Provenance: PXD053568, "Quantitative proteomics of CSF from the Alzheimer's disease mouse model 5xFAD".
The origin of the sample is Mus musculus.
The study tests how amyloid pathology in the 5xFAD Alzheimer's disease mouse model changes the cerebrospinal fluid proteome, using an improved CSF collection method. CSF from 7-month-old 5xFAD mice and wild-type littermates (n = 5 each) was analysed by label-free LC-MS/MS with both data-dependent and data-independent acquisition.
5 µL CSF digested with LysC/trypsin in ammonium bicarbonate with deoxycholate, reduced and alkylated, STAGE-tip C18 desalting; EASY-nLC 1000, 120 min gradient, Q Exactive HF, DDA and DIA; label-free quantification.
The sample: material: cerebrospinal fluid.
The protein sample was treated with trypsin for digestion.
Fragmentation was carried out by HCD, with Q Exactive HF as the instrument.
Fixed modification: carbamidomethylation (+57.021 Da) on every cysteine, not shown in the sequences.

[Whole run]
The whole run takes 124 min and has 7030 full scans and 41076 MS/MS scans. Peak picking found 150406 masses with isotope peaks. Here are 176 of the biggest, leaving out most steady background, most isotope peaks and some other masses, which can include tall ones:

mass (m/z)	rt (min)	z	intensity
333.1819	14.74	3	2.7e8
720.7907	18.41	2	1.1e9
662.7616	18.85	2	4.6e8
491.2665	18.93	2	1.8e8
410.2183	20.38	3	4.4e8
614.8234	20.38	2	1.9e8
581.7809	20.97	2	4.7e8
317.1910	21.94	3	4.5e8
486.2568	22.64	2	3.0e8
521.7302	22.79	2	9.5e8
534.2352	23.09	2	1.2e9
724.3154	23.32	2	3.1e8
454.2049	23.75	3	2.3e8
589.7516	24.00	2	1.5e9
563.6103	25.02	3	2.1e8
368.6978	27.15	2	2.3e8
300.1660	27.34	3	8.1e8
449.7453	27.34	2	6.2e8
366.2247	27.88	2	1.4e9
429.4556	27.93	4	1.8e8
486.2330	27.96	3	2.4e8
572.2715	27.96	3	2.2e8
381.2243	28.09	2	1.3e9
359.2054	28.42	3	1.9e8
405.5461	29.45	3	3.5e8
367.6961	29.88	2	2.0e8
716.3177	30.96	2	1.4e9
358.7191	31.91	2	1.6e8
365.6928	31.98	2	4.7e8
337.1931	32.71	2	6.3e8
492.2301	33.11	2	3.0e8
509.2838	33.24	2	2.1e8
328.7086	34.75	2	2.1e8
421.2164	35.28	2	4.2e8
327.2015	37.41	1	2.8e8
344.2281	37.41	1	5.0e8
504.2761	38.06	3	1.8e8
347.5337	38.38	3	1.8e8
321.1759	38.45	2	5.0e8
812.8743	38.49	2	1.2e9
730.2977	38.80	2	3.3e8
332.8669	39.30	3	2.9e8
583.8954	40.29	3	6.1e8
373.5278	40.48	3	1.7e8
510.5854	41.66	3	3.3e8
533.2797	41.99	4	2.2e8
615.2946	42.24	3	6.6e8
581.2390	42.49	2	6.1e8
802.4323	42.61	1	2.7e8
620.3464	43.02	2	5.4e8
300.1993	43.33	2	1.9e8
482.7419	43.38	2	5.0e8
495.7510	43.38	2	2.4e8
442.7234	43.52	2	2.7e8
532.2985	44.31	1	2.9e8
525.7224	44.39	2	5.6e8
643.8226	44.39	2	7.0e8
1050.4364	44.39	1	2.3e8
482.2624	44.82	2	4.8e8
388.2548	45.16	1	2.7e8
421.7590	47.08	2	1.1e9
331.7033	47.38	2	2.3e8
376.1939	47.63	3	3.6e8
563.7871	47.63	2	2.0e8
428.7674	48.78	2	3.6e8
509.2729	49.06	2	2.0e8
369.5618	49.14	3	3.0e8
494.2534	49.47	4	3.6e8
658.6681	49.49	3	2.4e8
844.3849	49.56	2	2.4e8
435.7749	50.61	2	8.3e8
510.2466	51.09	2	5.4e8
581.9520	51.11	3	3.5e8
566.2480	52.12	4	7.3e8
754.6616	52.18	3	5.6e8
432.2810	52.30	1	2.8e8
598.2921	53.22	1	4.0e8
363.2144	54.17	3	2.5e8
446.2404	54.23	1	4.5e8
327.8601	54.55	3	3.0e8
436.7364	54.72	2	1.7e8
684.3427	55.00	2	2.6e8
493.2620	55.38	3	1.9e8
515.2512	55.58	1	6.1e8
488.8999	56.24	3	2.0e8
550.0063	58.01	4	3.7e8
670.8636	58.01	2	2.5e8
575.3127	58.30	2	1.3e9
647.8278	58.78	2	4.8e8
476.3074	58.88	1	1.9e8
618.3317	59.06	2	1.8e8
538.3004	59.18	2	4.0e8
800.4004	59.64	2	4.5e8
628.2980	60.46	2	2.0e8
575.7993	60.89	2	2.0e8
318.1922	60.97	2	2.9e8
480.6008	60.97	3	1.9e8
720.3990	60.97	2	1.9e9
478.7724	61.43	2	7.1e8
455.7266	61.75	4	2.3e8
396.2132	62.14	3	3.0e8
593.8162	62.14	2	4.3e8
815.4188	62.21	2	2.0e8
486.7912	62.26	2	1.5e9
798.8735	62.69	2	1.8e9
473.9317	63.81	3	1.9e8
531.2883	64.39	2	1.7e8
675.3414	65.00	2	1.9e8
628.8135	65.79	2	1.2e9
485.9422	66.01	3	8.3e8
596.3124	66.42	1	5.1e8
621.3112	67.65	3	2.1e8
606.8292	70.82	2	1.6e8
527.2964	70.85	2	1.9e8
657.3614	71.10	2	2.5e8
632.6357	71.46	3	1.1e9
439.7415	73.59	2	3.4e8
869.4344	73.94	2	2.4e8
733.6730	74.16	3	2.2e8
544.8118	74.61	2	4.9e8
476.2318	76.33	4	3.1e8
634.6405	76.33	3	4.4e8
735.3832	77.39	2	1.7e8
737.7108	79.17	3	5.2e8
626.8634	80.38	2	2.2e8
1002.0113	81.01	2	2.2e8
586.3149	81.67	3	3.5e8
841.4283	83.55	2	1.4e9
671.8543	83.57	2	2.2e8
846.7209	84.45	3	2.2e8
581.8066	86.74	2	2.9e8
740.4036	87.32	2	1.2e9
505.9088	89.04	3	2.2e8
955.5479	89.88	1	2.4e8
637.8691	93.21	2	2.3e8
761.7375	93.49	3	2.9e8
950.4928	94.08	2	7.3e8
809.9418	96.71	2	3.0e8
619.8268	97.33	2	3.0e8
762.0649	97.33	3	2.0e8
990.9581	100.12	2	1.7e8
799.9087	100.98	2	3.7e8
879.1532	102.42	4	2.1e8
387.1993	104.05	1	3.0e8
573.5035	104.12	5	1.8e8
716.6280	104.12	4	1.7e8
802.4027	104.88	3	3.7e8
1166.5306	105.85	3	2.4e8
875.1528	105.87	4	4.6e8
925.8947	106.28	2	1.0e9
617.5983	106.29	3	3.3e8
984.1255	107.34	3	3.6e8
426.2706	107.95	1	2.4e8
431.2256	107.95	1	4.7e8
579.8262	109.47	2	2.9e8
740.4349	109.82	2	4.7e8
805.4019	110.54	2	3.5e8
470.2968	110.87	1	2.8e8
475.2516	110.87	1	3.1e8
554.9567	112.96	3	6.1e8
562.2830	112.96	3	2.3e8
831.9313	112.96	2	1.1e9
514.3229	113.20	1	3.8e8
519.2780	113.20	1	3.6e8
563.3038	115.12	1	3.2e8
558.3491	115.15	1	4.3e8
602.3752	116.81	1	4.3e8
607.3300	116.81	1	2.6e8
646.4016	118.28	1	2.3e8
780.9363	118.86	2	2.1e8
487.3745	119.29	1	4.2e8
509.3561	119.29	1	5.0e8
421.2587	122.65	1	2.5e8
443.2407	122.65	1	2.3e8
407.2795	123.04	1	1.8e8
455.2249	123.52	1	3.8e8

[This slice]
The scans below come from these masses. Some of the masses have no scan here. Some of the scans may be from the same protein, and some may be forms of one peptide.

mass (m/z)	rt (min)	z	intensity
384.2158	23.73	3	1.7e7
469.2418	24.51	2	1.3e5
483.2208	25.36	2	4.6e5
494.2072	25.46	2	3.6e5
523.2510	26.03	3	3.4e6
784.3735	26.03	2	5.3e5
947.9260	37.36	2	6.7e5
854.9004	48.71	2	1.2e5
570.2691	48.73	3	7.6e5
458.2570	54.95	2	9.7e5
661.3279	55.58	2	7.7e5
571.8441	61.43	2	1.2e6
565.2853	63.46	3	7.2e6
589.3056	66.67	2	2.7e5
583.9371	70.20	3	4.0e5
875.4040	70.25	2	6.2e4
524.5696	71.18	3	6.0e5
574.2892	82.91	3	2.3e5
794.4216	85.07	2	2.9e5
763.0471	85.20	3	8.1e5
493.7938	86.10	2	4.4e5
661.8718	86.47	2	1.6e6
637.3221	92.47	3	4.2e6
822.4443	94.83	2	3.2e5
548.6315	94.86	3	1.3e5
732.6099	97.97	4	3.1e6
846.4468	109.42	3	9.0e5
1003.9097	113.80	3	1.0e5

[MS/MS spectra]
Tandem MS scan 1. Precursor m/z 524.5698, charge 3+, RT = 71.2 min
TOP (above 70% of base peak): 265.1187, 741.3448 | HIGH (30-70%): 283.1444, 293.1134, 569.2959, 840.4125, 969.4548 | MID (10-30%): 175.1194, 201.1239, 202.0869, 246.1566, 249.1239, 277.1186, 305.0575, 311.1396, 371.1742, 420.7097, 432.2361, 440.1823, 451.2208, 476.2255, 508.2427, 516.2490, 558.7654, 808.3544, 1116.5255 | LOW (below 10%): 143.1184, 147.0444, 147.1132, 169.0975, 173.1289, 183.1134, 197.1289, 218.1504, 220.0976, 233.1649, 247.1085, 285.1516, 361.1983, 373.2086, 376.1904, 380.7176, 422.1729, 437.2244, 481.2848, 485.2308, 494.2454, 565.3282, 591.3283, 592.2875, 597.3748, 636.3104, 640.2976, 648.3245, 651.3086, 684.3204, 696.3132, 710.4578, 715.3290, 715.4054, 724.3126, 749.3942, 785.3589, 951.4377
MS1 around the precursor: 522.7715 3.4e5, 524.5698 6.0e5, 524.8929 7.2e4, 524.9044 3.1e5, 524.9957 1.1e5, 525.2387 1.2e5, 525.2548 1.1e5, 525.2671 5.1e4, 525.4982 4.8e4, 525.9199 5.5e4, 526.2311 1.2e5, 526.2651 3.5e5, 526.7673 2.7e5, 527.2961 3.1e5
Proposed peptides:
- YEYFEVGDHWAR (very high, 99%)
Protein: Hepatocyte growth factor activator serine protease (Hgfac, Q9R098)
Fragment assignments: 175.12 (y(1)), 246.16 (y(2)), 432.24 (y(3)), 569.30 (y(4)), 285.15 (y(4)^2+), 684.32 (y(5)), 741.34 (y(6)), 371.17 (y(6)^2+), 840.41 (y(7)), 420.71 (y(7)^2+), 969.45 (y(8)), 485.23 (y(8)^2+), 1116.53 (y(9)), 558.77 (y(9)^2+), 640.30 (y(10)^2+), 293.11 (b(2)), 724.31 (y(6)-NH3), 951.44 (y(8)-H2O), 476.23 (y(8)-H2O^2+), 265.12 (a(2)), 249.12 (int(FE-CO)), 277.12 (int(FE)), 283.14 (int(YF-CO)), 311.14 (int(YF)), 376.19 (int(FEV)), 422.17 (int(EYF-H2O)), 440.18 (int(EYF))

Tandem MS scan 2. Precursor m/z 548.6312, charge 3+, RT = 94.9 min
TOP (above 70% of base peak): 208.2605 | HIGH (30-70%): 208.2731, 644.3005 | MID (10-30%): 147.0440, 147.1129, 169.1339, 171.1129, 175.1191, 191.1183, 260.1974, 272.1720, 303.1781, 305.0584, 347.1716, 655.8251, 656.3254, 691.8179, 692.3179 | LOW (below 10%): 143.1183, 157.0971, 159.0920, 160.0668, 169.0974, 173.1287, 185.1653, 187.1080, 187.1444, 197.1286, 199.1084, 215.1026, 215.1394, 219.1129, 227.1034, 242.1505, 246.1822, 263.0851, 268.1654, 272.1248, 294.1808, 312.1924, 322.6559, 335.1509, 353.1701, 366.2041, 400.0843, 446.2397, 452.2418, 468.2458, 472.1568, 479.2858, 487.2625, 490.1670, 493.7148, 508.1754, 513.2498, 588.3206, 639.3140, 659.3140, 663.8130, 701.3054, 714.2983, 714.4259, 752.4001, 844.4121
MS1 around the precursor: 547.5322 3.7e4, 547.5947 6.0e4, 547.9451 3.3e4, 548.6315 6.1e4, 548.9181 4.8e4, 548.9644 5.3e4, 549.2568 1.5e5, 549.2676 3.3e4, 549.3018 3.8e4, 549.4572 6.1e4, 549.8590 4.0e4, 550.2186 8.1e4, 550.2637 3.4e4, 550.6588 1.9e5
Proposed peptides:
- AFQVIQLSLPEDQR (very high, 99%)
Protein: Follistatin-related protein 5 (Fstl5, Q8BFR2)
Fragment assignments: 175.12 (y(1)), 303.18 (y(2)), 644.30 (y(5)), 322.66 (y(5)^2+), 844.41 (y(7)), 219.11 (b(2)), 347.17 (b(3)), 446.24 (b(4)), 191.12 (a(2))

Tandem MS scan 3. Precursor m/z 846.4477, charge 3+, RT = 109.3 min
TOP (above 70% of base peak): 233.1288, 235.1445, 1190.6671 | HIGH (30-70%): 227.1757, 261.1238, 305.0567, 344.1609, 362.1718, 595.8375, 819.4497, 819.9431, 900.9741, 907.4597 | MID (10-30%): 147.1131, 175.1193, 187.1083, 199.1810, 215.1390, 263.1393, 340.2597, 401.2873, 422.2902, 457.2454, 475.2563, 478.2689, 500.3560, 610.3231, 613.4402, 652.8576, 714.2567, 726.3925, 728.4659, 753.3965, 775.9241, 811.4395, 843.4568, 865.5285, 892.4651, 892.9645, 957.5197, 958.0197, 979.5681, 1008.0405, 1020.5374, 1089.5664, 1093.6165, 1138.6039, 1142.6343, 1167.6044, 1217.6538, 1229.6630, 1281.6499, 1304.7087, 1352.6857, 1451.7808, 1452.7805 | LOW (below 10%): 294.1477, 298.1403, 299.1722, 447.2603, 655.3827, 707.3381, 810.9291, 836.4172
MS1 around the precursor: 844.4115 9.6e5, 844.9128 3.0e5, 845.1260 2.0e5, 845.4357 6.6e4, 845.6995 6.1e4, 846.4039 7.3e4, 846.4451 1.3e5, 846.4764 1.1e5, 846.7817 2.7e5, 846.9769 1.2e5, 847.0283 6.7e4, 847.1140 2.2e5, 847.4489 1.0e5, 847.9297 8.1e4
Proposed peptides:
- YVPYTLYSVFNPNNHDLVLIR (very high, 99%)
Protein: Hepatocyte growth factor activator serine protease (Hgfac, Q9R098)
Fragment assignments: 175.12 (y(1)), 401.29 (y(3)), 500.36 (y(4)), 613.44 (y(5)), 728.47 (y(6)), 865.53 (y(7)), 979.57 (y(8)), 1093.62 (y(9)), 1190.67 (y(10)), 595.84 (y(10)^2+), 1304.71 (y(11)), 652.86 (y(11)^2+), 1451.78 (y(12)), 726.39 (y(12)^2+), 775.92 (y(13)^2+), 819.45 (y(14)^2+), 900.97 (y(15)^2+), 957.52 (y(16)^2+), 1008.04 (y(17)^2+), 1089.57 (y(18)^2+), 263.14 (b(2)), 810.93 (y(14)-NH3^2+), 892.47 (y(15)-NH3^2+), 235.14 (a(2)), 187.11 (int(SV)), 199.18 (int(LI-CO)), 215.14 (int(TL)), 227.18 (int(LI)), 233.13 (int(PY-CO)), 261.12 (int(PY)), 344.16 (int(PYT-H2O)), 362.17 (int(PYT)), 475.26 (int(PYTL)), 892.96 (y(15)-NH3^2+ isotope), 958.02 (y(16)^2+ isotope), 1452.78 (y(12) isotope)

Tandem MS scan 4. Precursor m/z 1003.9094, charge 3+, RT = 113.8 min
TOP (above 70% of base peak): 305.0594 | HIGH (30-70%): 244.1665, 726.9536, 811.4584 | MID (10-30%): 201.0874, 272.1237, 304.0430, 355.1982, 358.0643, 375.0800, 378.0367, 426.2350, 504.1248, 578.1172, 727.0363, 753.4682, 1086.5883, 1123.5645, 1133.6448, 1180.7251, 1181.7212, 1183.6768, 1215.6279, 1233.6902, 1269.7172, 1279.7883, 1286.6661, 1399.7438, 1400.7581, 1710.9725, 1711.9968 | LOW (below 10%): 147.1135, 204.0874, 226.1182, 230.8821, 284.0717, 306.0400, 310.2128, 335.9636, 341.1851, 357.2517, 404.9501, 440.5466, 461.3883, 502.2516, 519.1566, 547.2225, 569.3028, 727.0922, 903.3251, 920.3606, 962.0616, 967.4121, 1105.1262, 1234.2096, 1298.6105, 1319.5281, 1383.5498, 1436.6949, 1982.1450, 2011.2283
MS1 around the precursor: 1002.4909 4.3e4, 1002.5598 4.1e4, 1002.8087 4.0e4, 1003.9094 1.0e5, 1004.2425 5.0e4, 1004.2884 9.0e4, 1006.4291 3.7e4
Proposed peptides:
- VSITAATVGQSAVLSCAIVGTLRPPIIWK at M+1 (high, 90%)
Protein: Follistatin-related protein 5 (Fstl5, Q8BFR2)
Fragment assignments: 147.11 (y(1)), 753.47 (y(6)), 1180.73 (y(10)), 1279.79 (y(11)), 1710.97 (y(15)), 962.06 (y(17)^2+), 1105.13 (y(20)^2+), 1133.64 (y(21)^2+), 1233.69 (y(23)^2+), 1086.59 (b(12)), 1181.72 (y(10) isotope)

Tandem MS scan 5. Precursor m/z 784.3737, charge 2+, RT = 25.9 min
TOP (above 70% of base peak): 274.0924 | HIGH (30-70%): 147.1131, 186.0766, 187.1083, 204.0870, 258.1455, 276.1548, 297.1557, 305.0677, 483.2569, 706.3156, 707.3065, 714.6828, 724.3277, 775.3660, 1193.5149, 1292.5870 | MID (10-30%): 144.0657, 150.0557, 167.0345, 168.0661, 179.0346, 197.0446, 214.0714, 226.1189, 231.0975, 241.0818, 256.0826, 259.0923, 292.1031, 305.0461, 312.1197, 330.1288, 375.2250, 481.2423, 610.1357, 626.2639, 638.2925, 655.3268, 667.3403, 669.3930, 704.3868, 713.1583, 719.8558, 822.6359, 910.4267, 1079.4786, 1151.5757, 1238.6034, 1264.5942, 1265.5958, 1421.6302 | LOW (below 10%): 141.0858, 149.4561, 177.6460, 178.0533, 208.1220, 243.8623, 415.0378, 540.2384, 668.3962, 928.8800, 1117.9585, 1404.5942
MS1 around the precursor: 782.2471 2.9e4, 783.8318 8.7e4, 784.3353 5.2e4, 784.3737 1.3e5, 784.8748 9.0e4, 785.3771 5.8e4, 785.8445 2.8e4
Proposed peptides:
- EEASSTGRNFNVEK (very high, 99%)
Protein: Major urinary protein 11 (Mup11, P04938) (or a close relative)
Fragment assignments: 147.11 (y(1)), 276.15 (y(2)), 375.23 (y(3)), 1151.58 (y(10)), 1238.60 (y(11)), 655.33 (y(12)^2+), 719.86 (y(13)^2+), 259.09 (b(2)), 330.13 (b(3)), 1079.48 (b(10)), 540.24 (b(10)^2+), 1193.51 (b(11)), 1292.59 (b(12)), 1421.63 (b(13)), 258.15 (y(2)-H2O), 241.08 (b(2)-H2O), 312.12 (b(3)-H2O), 638.29 (b(12)-NH3^2+), 1404.59 (b(13)-NH3), 231.10 (a(2)), 1264.59 (a(12)), 775.37 (precursor-H2O^2+), 1265.60 (a(12) isotope)

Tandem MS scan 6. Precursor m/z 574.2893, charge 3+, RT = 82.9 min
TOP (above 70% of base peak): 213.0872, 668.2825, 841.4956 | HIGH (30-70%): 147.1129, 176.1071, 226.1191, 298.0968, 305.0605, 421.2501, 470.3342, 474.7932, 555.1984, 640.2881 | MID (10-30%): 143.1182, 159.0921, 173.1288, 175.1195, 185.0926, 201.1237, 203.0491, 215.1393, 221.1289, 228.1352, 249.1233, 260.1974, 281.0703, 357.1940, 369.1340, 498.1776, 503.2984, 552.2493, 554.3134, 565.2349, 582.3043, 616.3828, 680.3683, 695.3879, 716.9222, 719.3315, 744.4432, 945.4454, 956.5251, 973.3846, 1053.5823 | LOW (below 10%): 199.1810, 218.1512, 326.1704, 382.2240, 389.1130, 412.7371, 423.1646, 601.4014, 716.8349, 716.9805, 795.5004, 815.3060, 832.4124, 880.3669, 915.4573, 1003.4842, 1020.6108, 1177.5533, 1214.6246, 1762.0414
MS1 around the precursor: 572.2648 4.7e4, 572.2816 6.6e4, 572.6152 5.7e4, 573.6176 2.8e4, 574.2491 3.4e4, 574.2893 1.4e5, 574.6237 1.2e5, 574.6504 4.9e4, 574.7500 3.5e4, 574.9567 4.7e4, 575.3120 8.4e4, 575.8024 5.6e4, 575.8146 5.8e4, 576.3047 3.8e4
Proposed peptides:
- CHAEGIPDPQLGWLK (very high, 99%)
Protein: Follistatin-related protein 5 (Fstl5, Q8BFR2)
Fragment assignments: 147.11 (y(1)), 260.20 (y(2)), 503.30 (y(4)), 616.38 (y(5)), 744.44 (y(6)), 841.50 (y(7)), 421.25 (y(7)^2+), 956.53 (y(8)), 1053.58 (y(9)), 298.10 (b(2)), 369.13 (b(3)), 498.18 (b(4)), 555.20 (b(5)), 668.28 (b(6)), 880.37 (b(8)), 412.74 (y(7)-NH3^2+), 640.29 (a(6)), 185.09 (int(PD-CO)), 213.09 (int(PD)), 226.12 (int(PQ)), 326.17 (int(IPD)), 357.19 (int(LGW)), 582.30 (int(PQLGW)), 695.39 (int(PQLGWL)), 159.09 (imm. W)

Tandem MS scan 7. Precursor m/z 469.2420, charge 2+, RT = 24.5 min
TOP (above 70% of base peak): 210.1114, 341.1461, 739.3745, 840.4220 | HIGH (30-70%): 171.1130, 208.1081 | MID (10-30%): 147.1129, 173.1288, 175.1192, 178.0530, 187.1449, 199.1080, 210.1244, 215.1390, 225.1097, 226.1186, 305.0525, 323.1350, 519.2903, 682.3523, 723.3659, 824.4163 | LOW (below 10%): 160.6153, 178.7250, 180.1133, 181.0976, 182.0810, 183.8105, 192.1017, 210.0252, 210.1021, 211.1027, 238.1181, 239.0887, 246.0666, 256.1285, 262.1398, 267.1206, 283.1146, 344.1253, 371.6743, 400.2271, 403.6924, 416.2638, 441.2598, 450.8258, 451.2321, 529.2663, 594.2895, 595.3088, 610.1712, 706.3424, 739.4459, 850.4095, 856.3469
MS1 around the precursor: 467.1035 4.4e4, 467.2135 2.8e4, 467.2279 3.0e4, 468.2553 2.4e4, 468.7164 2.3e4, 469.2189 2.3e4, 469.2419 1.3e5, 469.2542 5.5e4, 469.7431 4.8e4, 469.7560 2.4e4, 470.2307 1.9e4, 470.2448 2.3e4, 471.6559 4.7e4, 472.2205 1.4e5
Proposed peptides:
- PTGYGSSIR (very high, 99%)
Protein: Insulin-like growth factor 1 (Igf1, P05017)
Fragment assignments: 175.12 (y(1)), 519.29 (y(5)), 682.35 (y(6)), 739.37 (y(7)), 840.42 (y(8)), 199.11 (b(2)), 256.13 (b(3)), 181.10 (b(2)-H2O), 238.12 (b(3)-H2O), 171.11 (a(2))

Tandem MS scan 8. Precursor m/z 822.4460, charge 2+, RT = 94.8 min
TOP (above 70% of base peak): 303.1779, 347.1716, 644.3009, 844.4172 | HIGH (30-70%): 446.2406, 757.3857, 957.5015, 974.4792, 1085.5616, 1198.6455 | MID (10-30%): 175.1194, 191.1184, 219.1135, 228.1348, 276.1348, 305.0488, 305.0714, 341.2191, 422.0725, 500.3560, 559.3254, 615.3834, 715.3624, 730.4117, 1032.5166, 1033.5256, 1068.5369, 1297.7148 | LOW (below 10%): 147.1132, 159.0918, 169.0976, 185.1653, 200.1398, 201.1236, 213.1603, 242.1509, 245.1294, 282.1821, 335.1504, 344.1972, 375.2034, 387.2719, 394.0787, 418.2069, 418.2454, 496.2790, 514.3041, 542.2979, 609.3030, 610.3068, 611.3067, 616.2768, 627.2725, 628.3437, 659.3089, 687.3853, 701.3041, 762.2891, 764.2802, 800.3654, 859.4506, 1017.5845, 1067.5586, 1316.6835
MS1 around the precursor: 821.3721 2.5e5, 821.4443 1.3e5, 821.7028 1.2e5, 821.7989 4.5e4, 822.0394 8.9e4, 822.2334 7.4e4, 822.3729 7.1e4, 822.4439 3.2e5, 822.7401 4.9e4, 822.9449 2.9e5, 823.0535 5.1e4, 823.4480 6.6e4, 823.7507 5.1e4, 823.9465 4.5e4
The same neutral mass as scan 2, at another charge and at about the same time. Shared peaks include scan 2's b(2), b(3), b(4), y(1), y(2), y(5) and y(7).
Proposed peptides:
- AFQVIQLSLPEDQR (very high, 99%)
Protein: Follistatin-related protein 5 (Fstl5, Q8BFR2)
Fragment assignments: 175.12 (y(1)), 303.18 (y(2)), 418.21 (y(3)), 644.30 (y(5)), 757.39 (y(6)), 844.42 (y(7)), 957.50 (y(8)), 1085.56 (y(9)), 1198.65 (y(10)), 1297.71 (y(11)), 219.11 (b(2)), 347.17 (b(3)), 446.24 (b(4)), 559.33 (b(5)), 687.39 (b(6)), 627.27 (y(5)-NH3), 1067.56 (y(9)-H2O), 1068.54 (y(9)-NH3), 542.30 (b(5)-NH3), 191.12 (a(2)), 418.25 (a(4)), 185.17 (int(VI-CO)), 200.14 (int(QV-CO)), 201.12 (int(LS)), 213.16 (int(VI)), 228.13 (int(QV)), 242.15 (int(IQ)), 276.13 (int(FQ)), 341.22 (int(QVI)), 375.20 (int(FQV))

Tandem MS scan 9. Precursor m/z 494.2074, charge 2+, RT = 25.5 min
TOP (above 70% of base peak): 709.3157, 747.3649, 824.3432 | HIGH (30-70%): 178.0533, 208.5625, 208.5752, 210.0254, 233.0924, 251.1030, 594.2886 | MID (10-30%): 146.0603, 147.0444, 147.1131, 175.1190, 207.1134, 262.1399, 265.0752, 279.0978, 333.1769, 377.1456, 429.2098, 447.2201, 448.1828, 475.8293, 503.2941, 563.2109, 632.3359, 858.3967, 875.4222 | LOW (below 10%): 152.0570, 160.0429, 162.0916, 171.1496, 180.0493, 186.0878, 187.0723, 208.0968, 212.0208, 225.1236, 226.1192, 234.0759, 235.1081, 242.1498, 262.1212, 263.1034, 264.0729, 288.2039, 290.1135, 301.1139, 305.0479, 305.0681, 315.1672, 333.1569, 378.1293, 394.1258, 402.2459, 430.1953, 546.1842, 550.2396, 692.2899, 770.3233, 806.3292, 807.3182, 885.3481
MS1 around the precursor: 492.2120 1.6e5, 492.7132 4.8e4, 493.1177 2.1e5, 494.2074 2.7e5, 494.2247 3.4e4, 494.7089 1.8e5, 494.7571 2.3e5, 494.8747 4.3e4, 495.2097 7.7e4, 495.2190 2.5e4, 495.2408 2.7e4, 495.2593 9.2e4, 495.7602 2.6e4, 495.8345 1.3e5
Proposed peptides:
- YDDFNADK (very high, 99%)
Protein: Follistatin-related protein 5 (Fstl5, Q8BFR2)
Fragment assignments: 147.11 (y(1)), 262.14 (y(2)), 333.18 (y(3)), 447.22 (y(4)), 594.29 (y(5)), 709.32 (y(6)), 824.34 (y(7)), 279.10 (b(2)), 394.13 (b(3)), 315.17 (y(3)-H2O), 429.21 (y(4)-H2O), 430.20 (y(4)-NH3), 692.29 (y(6)-NH3), 806.33 (y(7)-H2O), 807.32 (y(7)-NH3), 251.10 (a(2)), 301.11 (int(NAD)), 333.16 (int(FNA)), 377.15 (int(DFN)), 378.13 (int(DDF)), 448.18 (int(DFNA))

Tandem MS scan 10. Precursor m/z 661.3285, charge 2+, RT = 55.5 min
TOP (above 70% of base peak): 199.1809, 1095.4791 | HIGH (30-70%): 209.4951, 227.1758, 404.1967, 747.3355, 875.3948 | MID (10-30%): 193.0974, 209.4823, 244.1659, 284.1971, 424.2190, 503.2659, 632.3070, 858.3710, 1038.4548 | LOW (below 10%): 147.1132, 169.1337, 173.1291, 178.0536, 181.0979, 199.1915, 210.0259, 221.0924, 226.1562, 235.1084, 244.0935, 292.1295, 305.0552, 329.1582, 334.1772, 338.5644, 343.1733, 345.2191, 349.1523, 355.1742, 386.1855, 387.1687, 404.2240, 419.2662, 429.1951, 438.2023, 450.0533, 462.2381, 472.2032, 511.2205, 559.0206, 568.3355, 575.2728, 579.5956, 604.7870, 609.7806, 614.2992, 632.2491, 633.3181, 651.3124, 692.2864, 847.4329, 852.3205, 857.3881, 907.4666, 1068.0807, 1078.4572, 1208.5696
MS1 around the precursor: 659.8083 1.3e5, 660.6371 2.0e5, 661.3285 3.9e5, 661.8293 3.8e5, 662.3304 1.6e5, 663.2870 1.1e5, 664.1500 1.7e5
Proposed peptides:
- LLGYQDEVCPK (very high, 99%)
Protein: Follistatin-related protein 5 (Fstl5, Q8BFR2)
Fragment assignments: 147.11 (y(1)), 244.17 (y(2)), 404.20 (y(3)), 503.27 (y(4)), 632.31 (y(5)), 747.34 (y(6)), 875.39 (y(7)), 438.20 (y(7)^2+), 1038.45 (y(8)), 1095.48 (y(9)), 1208.57 (y(10)), 604.79 (y(10)^2+), 227.18 (b(2)), 284.20 (b(3)), 226.16 (y(2)-H2O), 386.19 (y(3)-H2O), 387.17 (y(3)-NH3), 614.30 (y(5)-H2O), 857.39 (y(7)-H2O), 858.37 (y(7)-NH3), 429.20 (y(7)-H2O^2+), 511.22 (y(8)-NH3^2+), 1078.46 (y(9)-NH3), 199.18 (a(2)), 193.10 (int(GY-CO)), 221.09 (int(GY)), 244.09 (int(QD)), 292.13 (int(YQ)), 334.18 (int(LGY)), 349.15 (int(GYQ)), 462.24 (int(LGYQ)), 472.20 (int(QDEV))

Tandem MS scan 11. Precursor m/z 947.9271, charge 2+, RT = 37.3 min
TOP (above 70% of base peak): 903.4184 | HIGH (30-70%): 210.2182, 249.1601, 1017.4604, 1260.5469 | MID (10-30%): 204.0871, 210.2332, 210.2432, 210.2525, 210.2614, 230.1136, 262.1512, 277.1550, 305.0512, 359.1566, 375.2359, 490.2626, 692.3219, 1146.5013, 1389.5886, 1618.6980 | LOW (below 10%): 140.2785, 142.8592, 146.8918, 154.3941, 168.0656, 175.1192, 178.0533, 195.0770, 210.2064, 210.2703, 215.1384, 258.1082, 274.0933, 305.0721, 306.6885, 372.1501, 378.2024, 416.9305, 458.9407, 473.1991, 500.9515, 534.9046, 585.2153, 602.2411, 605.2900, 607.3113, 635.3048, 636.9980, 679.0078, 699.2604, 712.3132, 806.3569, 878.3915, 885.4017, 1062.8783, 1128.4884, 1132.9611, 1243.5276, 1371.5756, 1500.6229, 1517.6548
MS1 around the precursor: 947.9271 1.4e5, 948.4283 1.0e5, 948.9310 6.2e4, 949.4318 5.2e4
Proposed peptides:
- YITQENENPNSDDISR (very high, 99%)
Protein: Follistatin-related protein 5 (Fstl5, Q8BFR2)
Fragment assignments: 175.12 (y(1)), 262.15 (y(2)), 375.24 (y(3)), 490.26 (y(4)), 605.29 (y(5)), 692.32 (y(6)), 903.42 (y(8)), 1017.46 (y(9)), 1146.50 (y(10)), 1260.55 (y(11)), 1389.59 (y(12)), 1517.65 (y(13)), 1618.70 (y(14)), 277.16 (b(2)), 378.20 (b(3)), 635.30 (b(5)), 878.39 (b(7)), 885.40 (y(8)-H2O), 1128.49 (y(10)-H2O), 1243.53 (y(11)-NH3), 1371.58 (y(12)-H2O), 1500.62 (y(13)-NH3), 249.16 (a(2)), 607.31 (a(5)), 215.14 (int(IT)), 230.11 (int(TQ)), 258.11 (int(QE)), 359.16 (int(TQE)), 372.15 (int(QEN)), 473.20 (int(TQEN))

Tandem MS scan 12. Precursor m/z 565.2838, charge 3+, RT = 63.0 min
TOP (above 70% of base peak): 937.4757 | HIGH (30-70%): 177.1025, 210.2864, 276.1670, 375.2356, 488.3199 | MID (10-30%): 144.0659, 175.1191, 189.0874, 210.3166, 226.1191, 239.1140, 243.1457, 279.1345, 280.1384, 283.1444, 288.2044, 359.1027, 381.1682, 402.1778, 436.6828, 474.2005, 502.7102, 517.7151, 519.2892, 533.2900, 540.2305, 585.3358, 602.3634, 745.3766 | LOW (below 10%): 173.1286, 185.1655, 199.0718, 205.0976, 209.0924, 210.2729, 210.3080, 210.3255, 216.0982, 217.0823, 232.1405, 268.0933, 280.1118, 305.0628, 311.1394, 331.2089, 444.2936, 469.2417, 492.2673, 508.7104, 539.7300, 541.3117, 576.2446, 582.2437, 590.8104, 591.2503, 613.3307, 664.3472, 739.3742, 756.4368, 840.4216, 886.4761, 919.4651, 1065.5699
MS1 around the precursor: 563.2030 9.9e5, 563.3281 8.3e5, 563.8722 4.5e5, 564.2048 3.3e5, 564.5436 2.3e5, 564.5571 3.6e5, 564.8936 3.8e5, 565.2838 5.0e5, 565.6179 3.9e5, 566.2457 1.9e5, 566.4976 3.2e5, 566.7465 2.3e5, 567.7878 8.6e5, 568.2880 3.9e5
Compared with scan 7, this peptide measures about 756.36 Da heavier. Recurring here: scan 7's y(1), y(5), y(7) and y(8).
Proposed peptides:
- GFYFNKPTGYGSSIR (very high, 99%)
Protein: Insulin-like growth factor 1 (Igf1, P05017)
Fragment assignments: 175.12 (y(1)), 288.20 (y(2)), 375.24 (y(3)), 519.29 (y(5)), 739.37 (y(7)), 840.42 (y(8)), 937.48 (y(9)), 469.24 (y(9)^2+), 1065.57 (y(10)), 533.29 (y(10)^2+), 745.38 (y(13)^2+), 205.10 (b(2)), 664.35 (y(6)-H2O), 919.47 (y(9)-H2O), 177.10 (a(2))

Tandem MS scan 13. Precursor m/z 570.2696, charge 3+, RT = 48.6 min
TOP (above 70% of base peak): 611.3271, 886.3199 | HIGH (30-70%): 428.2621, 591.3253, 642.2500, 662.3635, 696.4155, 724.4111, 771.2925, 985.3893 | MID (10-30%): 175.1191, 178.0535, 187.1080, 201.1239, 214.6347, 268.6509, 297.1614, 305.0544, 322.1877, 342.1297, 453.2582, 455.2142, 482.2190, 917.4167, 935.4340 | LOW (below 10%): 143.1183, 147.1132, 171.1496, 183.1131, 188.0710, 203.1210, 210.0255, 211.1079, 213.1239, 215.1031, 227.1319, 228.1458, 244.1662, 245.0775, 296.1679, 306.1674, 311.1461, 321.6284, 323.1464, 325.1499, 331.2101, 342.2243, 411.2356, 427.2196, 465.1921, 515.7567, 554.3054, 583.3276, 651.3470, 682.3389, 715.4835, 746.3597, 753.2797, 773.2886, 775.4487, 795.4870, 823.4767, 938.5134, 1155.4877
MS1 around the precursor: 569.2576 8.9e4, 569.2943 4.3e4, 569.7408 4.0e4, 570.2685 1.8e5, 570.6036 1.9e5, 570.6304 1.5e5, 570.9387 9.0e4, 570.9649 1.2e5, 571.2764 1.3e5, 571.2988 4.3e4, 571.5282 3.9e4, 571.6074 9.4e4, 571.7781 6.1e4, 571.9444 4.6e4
Proposed peptides:
- RAPQTGIVDECCFR (very high, 99%)
Protein: Insulin-like growth factor 1 (Igf1, P05017)
Fragment assignments: 175.12 (y(1)), 322.19 (y(2)), 482.22 (y(3)), 642.25 (y(4)), 321.63 (y(4)^2+), 771.29 (y(5)), 886.32 (y(6)), 985.39 (y(7)), 1155.49 (y(9)), 228.15 (b(2)), 453.26 (b(4)), 227.13 (b(4)^2+), 554.31 (b(5)), 611.33 (b(6)), 306.17 (b(6)^2+), 724.41 (b(7)), 823.48 (b(8)), 938.51 (b(9)), 465.19 (y(3)-NH3), 753.28 (y(5)-H2O), 268.65 (b(5)-H2O^2+), 297.16 (b(6)-H2O^2+), 583.33 (a(6)), 696.42 (a(7)), 795.49 (a(8)), 187.11 (int(VD-CO)), 215.10 (int(VD)), 245.08 (int(DE))

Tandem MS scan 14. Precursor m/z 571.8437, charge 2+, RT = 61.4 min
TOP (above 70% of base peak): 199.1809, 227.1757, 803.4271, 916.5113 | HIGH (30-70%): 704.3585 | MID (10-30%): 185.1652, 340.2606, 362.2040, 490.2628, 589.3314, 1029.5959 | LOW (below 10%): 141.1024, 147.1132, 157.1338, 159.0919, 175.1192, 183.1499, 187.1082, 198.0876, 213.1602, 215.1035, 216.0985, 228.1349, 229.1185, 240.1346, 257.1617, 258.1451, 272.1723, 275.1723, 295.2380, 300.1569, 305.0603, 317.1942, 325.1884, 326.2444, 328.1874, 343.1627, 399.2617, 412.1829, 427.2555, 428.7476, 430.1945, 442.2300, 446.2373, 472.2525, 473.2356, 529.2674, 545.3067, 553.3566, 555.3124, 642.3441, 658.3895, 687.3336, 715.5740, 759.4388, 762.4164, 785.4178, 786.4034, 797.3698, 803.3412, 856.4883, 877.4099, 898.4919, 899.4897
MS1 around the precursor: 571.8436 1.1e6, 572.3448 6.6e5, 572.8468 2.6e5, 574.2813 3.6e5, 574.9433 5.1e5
Proposed peptides:
- ILIVDVQSQK (very high, 99%)
Protein: Follistatin-related protein 5 (Fstl5, Q8BFR2)
Fragment assignments: 147.11 (y(1)), 275.17 (y(2)), 362.20 (y(3)), 490.26 (y(4)), 589.33 (y(5)), 704.36 (y(6)), 803.43 (y(7)), 916.51 (y(8)), 1029.60 (y(9)), 227.18 (b(2)), 340.26 (b(3)), 257.16 (y(2)-H2O), 258.15 (y(2)-NH3), 472.25 (y(4)-H2O), 473.24 (y(4)-NH3), 687.33 (y(6)-NH3), 785.42 (y(7)-H2O), 786.40 (y(7)-NH3), 899.49 (y(8)-NH3), 199.18 (a(2)), 185.17 (int(IV-CO)), 187.11 (int(VD-CO)), 198.09 (int(QS-H2O)), 213.16 (int(IV)), 215.10 (int(VD)), 216.10 (int(QS)), 228.13 (int(VQ)), 326.24 (int(LIV)), 328.19 (int(IVD)), 343.16 (int(DVQ)), 427.26 (int(IVDV)), 430.19 (int(DVQS)), 442.23 (int(VDVQ))

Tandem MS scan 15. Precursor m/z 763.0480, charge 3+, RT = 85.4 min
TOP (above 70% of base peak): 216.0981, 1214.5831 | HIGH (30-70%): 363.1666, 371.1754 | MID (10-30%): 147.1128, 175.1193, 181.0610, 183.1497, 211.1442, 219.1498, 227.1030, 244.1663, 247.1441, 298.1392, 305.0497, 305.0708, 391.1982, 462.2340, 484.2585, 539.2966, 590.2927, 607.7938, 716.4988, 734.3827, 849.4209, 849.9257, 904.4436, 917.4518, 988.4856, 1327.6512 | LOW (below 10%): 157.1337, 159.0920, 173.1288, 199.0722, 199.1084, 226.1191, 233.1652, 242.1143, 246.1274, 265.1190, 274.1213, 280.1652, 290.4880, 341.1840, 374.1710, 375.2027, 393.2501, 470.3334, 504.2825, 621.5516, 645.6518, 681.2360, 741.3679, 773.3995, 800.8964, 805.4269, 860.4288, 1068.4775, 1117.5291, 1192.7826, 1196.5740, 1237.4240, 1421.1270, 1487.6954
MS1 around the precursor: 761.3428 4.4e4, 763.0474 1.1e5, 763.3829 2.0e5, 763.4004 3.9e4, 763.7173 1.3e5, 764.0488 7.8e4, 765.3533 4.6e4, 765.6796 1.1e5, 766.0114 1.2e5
Proposed peptides:
- SQFVQPICLPEAGSSFPTGHK (very high, 99%)
Protein: Hepatocyte growth factor activator serine protease (Hgfac, Q9R098)
Fragment assignments: 147.11 (y(1)), 539.30 (y(5)), 773.40 (y(7)), 860.43 (y(8)), 917.45 (y(9)), 988.49 (y(10)), 1117.53 (y(11)), 1214.58 (y(12)), 607.79 (y(12)^2+), 1487.70 (y(14)), 800.90 (y(15)^2+), 849.42 (y(16)^2+), 216.10 (b(2)), 363.17 (b(3)), 462.23 (b(4)), 590.29 (b(5)), 1196.57 (y(12)-H2O), 904.44 (y(17)-H2O^2+), 199.07 (b(2)-NH3), 183.15 (int(PI-CO)), 199.11 (int(PT)), 211.14 (int(PI)), 219.15 (int(FV-CO)), 226.12 (int(QP)), 227.10 (int(PE)), 246.13 (int(IC-CO)), 247.14 (int(FV)), 274.12 (int(IC)), 298.14 (int(PEA)), 371.18 (int(PIC)), 375.20 (int(QFV)), 484.26 (int(PICL)), 849.93 (y(16)^2+ isotope)

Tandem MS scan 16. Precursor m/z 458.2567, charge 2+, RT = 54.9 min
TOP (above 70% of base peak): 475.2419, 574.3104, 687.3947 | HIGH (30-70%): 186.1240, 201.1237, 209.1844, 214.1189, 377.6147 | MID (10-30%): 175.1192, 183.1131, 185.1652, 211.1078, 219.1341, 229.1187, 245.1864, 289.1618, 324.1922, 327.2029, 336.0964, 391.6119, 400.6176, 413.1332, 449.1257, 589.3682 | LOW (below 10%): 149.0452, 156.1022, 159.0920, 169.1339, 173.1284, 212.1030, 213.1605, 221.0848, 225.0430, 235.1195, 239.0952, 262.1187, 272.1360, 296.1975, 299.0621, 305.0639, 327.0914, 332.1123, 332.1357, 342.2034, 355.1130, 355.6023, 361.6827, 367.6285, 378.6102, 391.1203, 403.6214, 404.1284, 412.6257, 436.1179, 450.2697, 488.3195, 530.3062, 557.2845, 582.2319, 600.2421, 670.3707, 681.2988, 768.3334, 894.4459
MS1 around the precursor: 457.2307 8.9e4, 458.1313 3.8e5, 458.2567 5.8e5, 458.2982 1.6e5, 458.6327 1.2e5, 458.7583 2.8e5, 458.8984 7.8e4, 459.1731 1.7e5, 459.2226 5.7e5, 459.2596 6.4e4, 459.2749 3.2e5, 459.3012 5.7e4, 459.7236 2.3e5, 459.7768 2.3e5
Proposed peptides:
- EVIVWNR (very high, 99%)
Protein: Golgi-resident adenosine 3',5'-bisphosphate 3'-phosphatase (Bpnt2, Q80V26)
Fragment assignments: 175.12 (y(1)), 289.16 (y(2)), 475.24 (y(3)), 574.31 (y(4)), 687.39 (y(5)), 229.12 (b(2)), 342.20 (b(3)), 272.14 (y(2)-NH3), 557.28 (y(4)-NH3), 670.37 (y(5)-NH3), 211.11 (b(2)-H2O), 324.19 (b(3)-H2O), 201.12 (a(2)), 185.17 (int(VI-CO)), 213.16 (int(VI)), 159.09 (imm. W)

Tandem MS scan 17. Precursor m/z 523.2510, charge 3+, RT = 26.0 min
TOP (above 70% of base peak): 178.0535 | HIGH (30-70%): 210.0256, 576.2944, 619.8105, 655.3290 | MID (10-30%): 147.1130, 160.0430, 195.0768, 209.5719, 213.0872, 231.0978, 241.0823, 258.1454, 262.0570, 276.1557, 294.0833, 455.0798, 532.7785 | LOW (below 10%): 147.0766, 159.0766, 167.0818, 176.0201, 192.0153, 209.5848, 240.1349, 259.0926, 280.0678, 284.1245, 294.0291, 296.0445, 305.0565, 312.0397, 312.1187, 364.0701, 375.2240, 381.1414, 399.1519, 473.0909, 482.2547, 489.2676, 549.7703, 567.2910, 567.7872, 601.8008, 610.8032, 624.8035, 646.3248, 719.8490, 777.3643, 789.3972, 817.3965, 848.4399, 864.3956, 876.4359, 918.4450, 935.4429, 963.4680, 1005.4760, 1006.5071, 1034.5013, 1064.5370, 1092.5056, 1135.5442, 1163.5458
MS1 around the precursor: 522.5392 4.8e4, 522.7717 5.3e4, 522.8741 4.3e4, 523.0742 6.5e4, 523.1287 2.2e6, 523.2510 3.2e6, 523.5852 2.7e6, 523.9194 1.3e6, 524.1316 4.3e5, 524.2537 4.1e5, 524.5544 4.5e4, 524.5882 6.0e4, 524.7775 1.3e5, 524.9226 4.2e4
Same neutral mass as scan 5, at another charge and at about the same time. Recurring here: that scan's b(2), y(1), y(2), y(3), y(12)^2+ and y(13)^2+.
Proposed peptides:
- EEASSTGRNFNVEK (very high, 99%)
Protein: Major urinary protein 11 (Mup11, P04938) (or a close relative)
Fragment assignments: 147.11 (y(1)), 276.16 (y(2)), 375.22 (y(3)), 489.27 (y(4)), 482.25 (y(8)^2+), 532.78 (y(9)^2+), 576.29 (y(10)^2+), 619.81 (y(11)^2+), 655.33 (y(12)^2+), 719.85 (y(13)^2+), 259.09 (b(2)), 258.15 (y(2)-H2O), 567.29 (y(10)-H2O^2+), 610.80 (y(11)-H2O^2+), 646.32 (y(12)-H2O^2+), 241.08 (b(2)-H2O), 312.12 (b(3)-H2O), 399.15 (b(4)-H2O), 231.10 (a(2)), 567.79 (y(10)-H2O^2+ isotope)

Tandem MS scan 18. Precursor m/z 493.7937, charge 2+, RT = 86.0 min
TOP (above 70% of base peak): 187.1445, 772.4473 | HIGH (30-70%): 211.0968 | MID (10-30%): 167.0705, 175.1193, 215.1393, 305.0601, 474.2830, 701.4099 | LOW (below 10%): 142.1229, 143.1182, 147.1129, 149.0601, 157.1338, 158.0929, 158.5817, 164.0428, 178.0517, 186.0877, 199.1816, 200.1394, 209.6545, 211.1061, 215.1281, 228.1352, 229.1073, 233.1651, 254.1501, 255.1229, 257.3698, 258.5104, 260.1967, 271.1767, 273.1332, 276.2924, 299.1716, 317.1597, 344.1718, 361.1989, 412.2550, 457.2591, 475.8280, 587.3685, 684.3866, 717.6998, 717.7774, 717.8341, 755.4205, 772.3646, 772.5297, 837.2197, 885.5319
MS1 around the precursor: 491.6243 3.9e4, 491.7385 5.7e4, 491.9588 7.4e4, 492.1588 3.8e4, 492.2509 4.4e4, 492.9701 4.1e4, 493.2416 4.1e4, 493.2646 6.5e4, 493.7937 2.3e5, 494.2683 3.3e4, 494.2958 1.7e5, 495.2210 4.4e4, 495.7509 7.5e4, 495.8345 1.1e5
Proposed peptides:
- TLANILWR (very high, 99%)
Protein: Follistatin-related protein 5 (Fstl5, Q8BFR2) (or a close relative)
Fragment assignments: 175.12 (y(1)), 361.20 (y(2)), 474.28 (y(3)), 587.37 (y(4)), 701.41 (y(5)), 772.45 (y(6)), 885.53 (y(7)), 215.14 (b(2)), 158.09 (y(1)-NH3), 344.17 (y(2)-NH3), 457.26 (y(3)-NH3), 684.39 (y(5)-NH3), 755.42 (y(6)-NH3), 187.14 (a(2)), 186.09 (int(AN)), 200.14 (int(NI-CO)), 228.14 (int(NI)), 299.17 (int(LAN)), 412.26 (int(LANI))

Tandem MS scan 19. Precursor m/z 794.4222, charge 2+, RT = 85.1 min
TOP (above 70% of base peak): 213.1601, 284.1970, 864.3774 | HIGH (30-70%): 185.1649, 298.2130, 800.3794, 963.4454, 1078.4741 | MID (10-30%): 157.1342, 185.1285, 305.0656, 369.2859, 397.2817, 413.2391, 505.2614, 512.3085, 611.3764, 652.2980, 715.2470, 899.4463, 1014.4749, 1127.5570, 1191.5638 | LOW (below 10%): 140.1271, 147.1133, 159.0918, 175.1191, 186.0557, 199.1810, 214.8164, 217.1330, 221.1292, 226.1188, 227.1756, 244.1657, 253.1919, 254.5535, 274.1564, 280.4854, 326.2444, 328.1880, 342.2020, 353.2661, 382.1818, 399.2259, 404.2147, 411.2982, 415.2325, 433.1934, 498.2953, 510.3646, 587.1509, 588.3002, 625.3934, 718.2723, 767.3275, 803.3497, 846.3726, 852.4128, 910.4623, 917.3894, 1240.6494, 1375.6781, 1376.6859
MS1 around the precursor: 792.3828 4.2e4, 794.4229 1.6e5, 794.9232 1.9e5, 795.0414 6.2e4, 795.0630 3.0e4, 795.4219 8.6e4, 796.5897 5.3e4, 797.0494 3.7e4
Proposed peptides:
- VLALLDVPDM(ox)TQEK (very high, 99%)
Protein: Golgi-resident adenosine 3',5'-bisphosphate 3'-phosphatase (Bpnt2, Q80V26)
Fragment assignments: 147.11 (y(1)), 404.21 (y(3)), 505.26 (y(4)), 652.30 (y(5)), 767.33 (y(6)), 864.38 (y(7)), 963.45 (y(8)), 1078.47 (y(9)), 1191.56 (y(10)), 1375.68 (y(12)), 213.16 (b(2)), 284.20 (b(3)), 397.28 (b(4)), 510.36 (b(5)), 625.39 (b(6)), 588.30 (y(5)-CH4SO), 800.38 (y(7)-CH4SO), 846.37 (y(7)-H2O), 899.45 (y(8)-CH4SO), 1014.47 (y(9)-CH4SO), 1127.56 (y(10)-CH4SO), 1240.65 (y(11)-CH4SO), 185.16 (a(2)), 369.29 (a(4)), 157.13 (int(LA-CO)), 185.13 (int(LA)), 199.18 (int(LL-CO)), 227.18 (int(LL)), 298.21 (int(LAL)), 328.19 (int(LDV)), 342.20 (int(LLD)), 411.30 (int(LALL)), 413.24 (int(ALLD)), 718.27 (int(PDM(ox)TQE)), 1376.69 (y(12) isotope)

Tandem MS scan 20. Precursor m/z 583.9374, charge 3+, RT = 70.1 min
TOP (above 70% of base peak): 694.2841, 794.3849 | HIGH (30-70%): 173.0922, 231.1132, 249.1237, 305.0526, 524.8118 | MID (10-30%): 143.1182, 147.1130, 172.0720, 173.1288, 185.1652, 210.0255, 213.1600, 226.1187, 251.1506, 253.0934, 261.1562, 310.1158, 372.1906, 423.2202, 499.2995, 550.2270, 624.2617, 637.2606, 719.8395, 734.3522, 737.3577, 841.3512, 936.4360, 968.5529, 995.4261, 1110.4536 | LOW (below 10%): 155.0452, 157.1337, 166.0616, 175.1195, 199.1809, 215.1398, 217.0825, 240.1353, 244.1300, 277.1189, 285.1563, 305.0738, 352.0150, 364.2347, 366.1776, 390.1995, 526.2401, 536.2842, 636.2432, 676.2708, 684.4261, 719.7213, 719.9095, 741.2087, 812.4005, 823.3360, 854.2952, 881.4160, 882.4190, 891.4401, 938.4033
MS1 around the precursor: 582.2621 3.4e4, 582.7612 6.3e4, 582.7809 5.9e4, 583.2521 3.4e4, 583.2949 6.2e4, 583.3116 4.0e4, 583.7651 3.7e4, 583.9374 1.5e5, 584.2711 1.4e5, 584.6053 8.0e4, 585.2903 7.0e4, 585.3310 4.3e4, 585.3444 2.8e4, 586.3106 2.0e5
Proposed peptides:
- EFLIHDGPFGSCENK (very high, 99%)
Protein: Follistatin-related protein 5 (Fstl5, Q8BFR2)
Fragment assignments: 147.11 (y(1)), 261.16 (y(2)), 550.23 (y(4)), 637.26 (y(5)), 694.28 (y(6)), 841.35 (y(7)), 938.40 (y(8)), 995.43 (y(9)), 1110.45 (y(10)), 624.26 (y(11)^2+), 277.12 (b(2)), 390.20 (b(3)), 812.40 (b(7)), 244.13 (y(2)-NH3), 676.27 (y(6)-H2O), 823.34 (y(7)-H2O), 372.19 (b(3)-H2O), 794.38 (b(7)-H2O), 891.44 (b(8)-H2O), 249.12 (a(2)), 251.15 (int(IH)), 253.09 (int(HD)), 310.12 (int(HDG)), 364.23 (int(LIH)), 366.18 (int(IHD))

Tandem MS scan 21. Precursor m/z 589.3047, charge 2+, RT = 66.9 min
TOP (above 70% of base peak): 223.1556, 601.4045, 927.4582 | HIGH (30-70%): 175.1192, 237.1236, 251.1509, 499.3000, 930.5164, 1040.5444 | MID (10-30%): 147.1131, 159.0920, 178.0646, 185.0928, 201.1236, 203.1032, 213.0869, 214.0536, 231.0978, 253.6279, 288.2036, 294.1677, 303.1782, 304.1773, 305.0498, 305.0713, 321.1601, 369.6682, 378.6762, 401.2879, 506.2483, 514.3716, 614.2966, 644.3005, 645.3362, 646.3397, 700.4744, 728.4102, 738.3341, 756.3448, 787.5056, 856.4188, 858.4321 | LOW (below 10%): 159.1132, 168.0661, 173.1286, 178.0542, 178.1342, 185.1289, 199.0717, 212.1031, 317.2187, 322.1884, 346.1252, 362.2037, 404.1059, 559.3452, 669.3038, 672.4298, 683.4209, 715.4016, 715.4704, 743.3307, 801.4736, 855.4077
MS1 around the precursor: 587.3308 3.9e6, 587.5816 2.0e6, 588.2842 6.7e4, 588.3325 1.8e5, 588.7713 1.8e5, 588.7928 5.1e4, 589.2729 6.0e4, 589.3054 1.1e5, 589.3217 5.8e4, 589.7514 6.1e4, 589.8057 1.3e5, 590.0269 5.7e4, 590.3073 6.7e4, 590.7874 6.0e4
Proposed peptides:
- HLALEEFYR (very high, 99%)
Protein: Follistatin-related protein 5 (Fstl5, Q8BFR2)
Fragment assignments: 175.12 (y(1)), 614.30 (y(4)), 743.33 (y(5)), 856.42 (y(6)), 927.46 (y(7)), 1040.54 (y(8)), 251.15 (b(2)), 322.19 (b(3)), 321.16 (y(2)-NH3), 304.18 (b(3)-H2O), 223.16 (a(2))

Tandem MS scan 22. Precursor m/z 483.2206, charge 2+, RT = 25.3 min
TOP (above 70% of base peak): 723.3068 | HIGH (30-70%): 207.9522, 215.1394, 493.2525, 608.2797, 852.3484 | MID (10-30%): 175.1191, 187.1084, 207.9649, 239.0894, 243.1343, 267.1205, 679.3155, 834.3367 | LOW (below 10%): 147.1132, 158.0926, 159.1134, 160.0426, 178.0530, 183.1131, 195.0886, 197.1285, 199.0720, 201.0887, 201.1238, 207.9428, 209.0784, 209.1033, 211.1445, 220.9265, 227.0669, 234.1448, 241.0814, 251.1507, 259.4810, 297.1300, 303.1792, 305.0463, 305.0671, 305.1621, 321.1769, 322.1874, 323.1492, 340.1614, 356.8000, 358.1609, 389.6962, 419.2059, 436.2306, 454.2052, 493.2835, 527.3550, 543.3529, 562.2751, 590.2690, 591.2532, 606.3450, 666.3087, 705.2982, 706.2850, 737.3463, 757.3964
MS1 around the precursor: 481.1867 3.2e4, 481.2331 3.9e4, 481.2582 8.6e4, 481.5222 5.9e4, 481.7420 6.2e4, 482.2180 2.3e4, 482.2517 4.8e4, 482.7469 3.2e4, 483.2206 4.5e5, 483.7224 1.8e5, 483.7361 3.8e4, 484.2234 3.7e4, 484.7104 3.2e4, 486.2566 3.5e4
Proposed peptides:
- IEDN(deam)GNFR (very high, 99%)
Protein: Major urinary protein 11 (Mup11, P04938) (or a close relative)
Fragment assignments: 175.12 (y(1)), 322.19 (y(2)), 436.23 (y(3)), 493.25 (y(4)), 608.28 (y(5)), 723.31 (y(6)), 852.35 (y(7)), 243.13 (b(2)), 358.16 (b(3)), 158.09 (y(1)-NH3), 305.16 (y(2)-NH3), 419.21 (y(3)-NH3), 591.25 (y(5)-NH3), 705.30 (y(6)-H2O), 706.29 (y(6)-NH3), 834.34 (y(7)-H2O), 215.14 (a(2))

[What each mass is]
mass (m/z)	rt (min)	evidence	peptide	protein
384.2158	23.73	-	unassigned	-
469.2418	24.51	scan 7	PTGYGSSIR	Igf1
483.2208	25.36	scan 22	IEDN(deam)GNFR	Mup11 (or a close relative)
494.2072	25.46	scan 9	YDDFNADK	Fstl5
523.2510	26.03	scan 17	EEASSTGRNFNVEK	Mup11 (or a close relative)
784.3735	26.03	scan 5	EEASSTGRNFNVEK	Mup11 (or a close relative)
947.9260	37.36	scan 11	YITQENENPNSDDISR	Fstl5
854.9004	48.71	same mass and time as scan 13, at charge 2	RAPQTGIVDECCFR	Igf1
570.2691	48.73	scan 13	RAPQTGIVDECCFR	Igf1
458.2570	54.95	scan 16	EVIVWNR	Bpnt2
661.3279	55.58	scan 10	LLGYQDEVCPK	Fstl5
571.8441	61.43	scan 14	ILIVDVQSQK	Fstl5
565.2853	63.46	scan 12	GFYFNKPTGYGSSIR	Igf1
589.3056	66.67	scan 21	HLALEEFYR	Fstl5
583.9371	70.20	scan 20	EFLIHDGPFGSCENK	Fstl5
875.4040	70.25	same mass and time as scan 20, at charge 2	EFLIHDGPFGSCENK	Fstl5
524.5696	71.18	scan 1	YEYFEVGDHWAR	Hgfac
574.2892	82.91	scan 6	CHAEGIPDPQLGWLK	Fstl5
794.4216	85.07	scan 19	VLALLDVPDM(ox)TQEK	Bpnt2
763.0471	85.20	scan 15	SQFVQPICLPEAGSSFPTGHK	Hgfac
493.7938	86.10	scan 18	TLANILWR	Fstl5 (or a close relative)
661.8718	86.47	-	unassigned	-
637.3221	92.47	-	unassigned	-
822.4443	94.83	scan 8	AFQVIQLSLPEDQR	Fstl5
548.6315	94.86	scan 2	AFQVIQLSLPEDQR	Fstl5
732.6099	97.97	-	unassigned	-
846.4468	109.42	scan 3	YVPYTLYSVFNPNNHDLVLIR	Hgfac
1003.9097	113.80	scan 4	VSITAATVGQSAVLSCAIVGTLRPPIIWK at M+1	Fstl5

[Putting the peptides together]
- Scans 1, 3 and 15: 3 peptides of Hepatocyte growth factor activator serine protease (Hgfac, Q9R098). These scans cover residues 205-216, 480-500 and 512-532 of its 653 residues.
- Scans 2, 4, 6, 8, 9, 10, 11, 14, 18, 20 and 21: 10 peptides of Follistatin-related protein 5 (Fstl5, Q8BFR2). These scans cover residues 54-68, 160-175, 224-283, 362-376, 437-444, 482-492 and 524-533 of its 847 residues. 1 of the peptides could also come from a close relative.
- Scans 5, 17 and 22: 2 peptides of Major urinary protein 11 (Mup11, P04938). These scans cover residues 20-33 and 51-58 of its 181 residues. Each could also come from a close relative.
- Scans 7, 12 and 13: 3 peptides of Insulin-like growth factor 1 (Igf1, P05017). These scans cover residues 70-98 of its 153 residues.
- Scans 16 and 19: 2 peptides of Golgi-resident adenosine 3',5'-bisphosphate 3'-phosphatase (Bpnt2, Q80V26). These scans cover residues 140-146 and 271-284 of its 356 residues.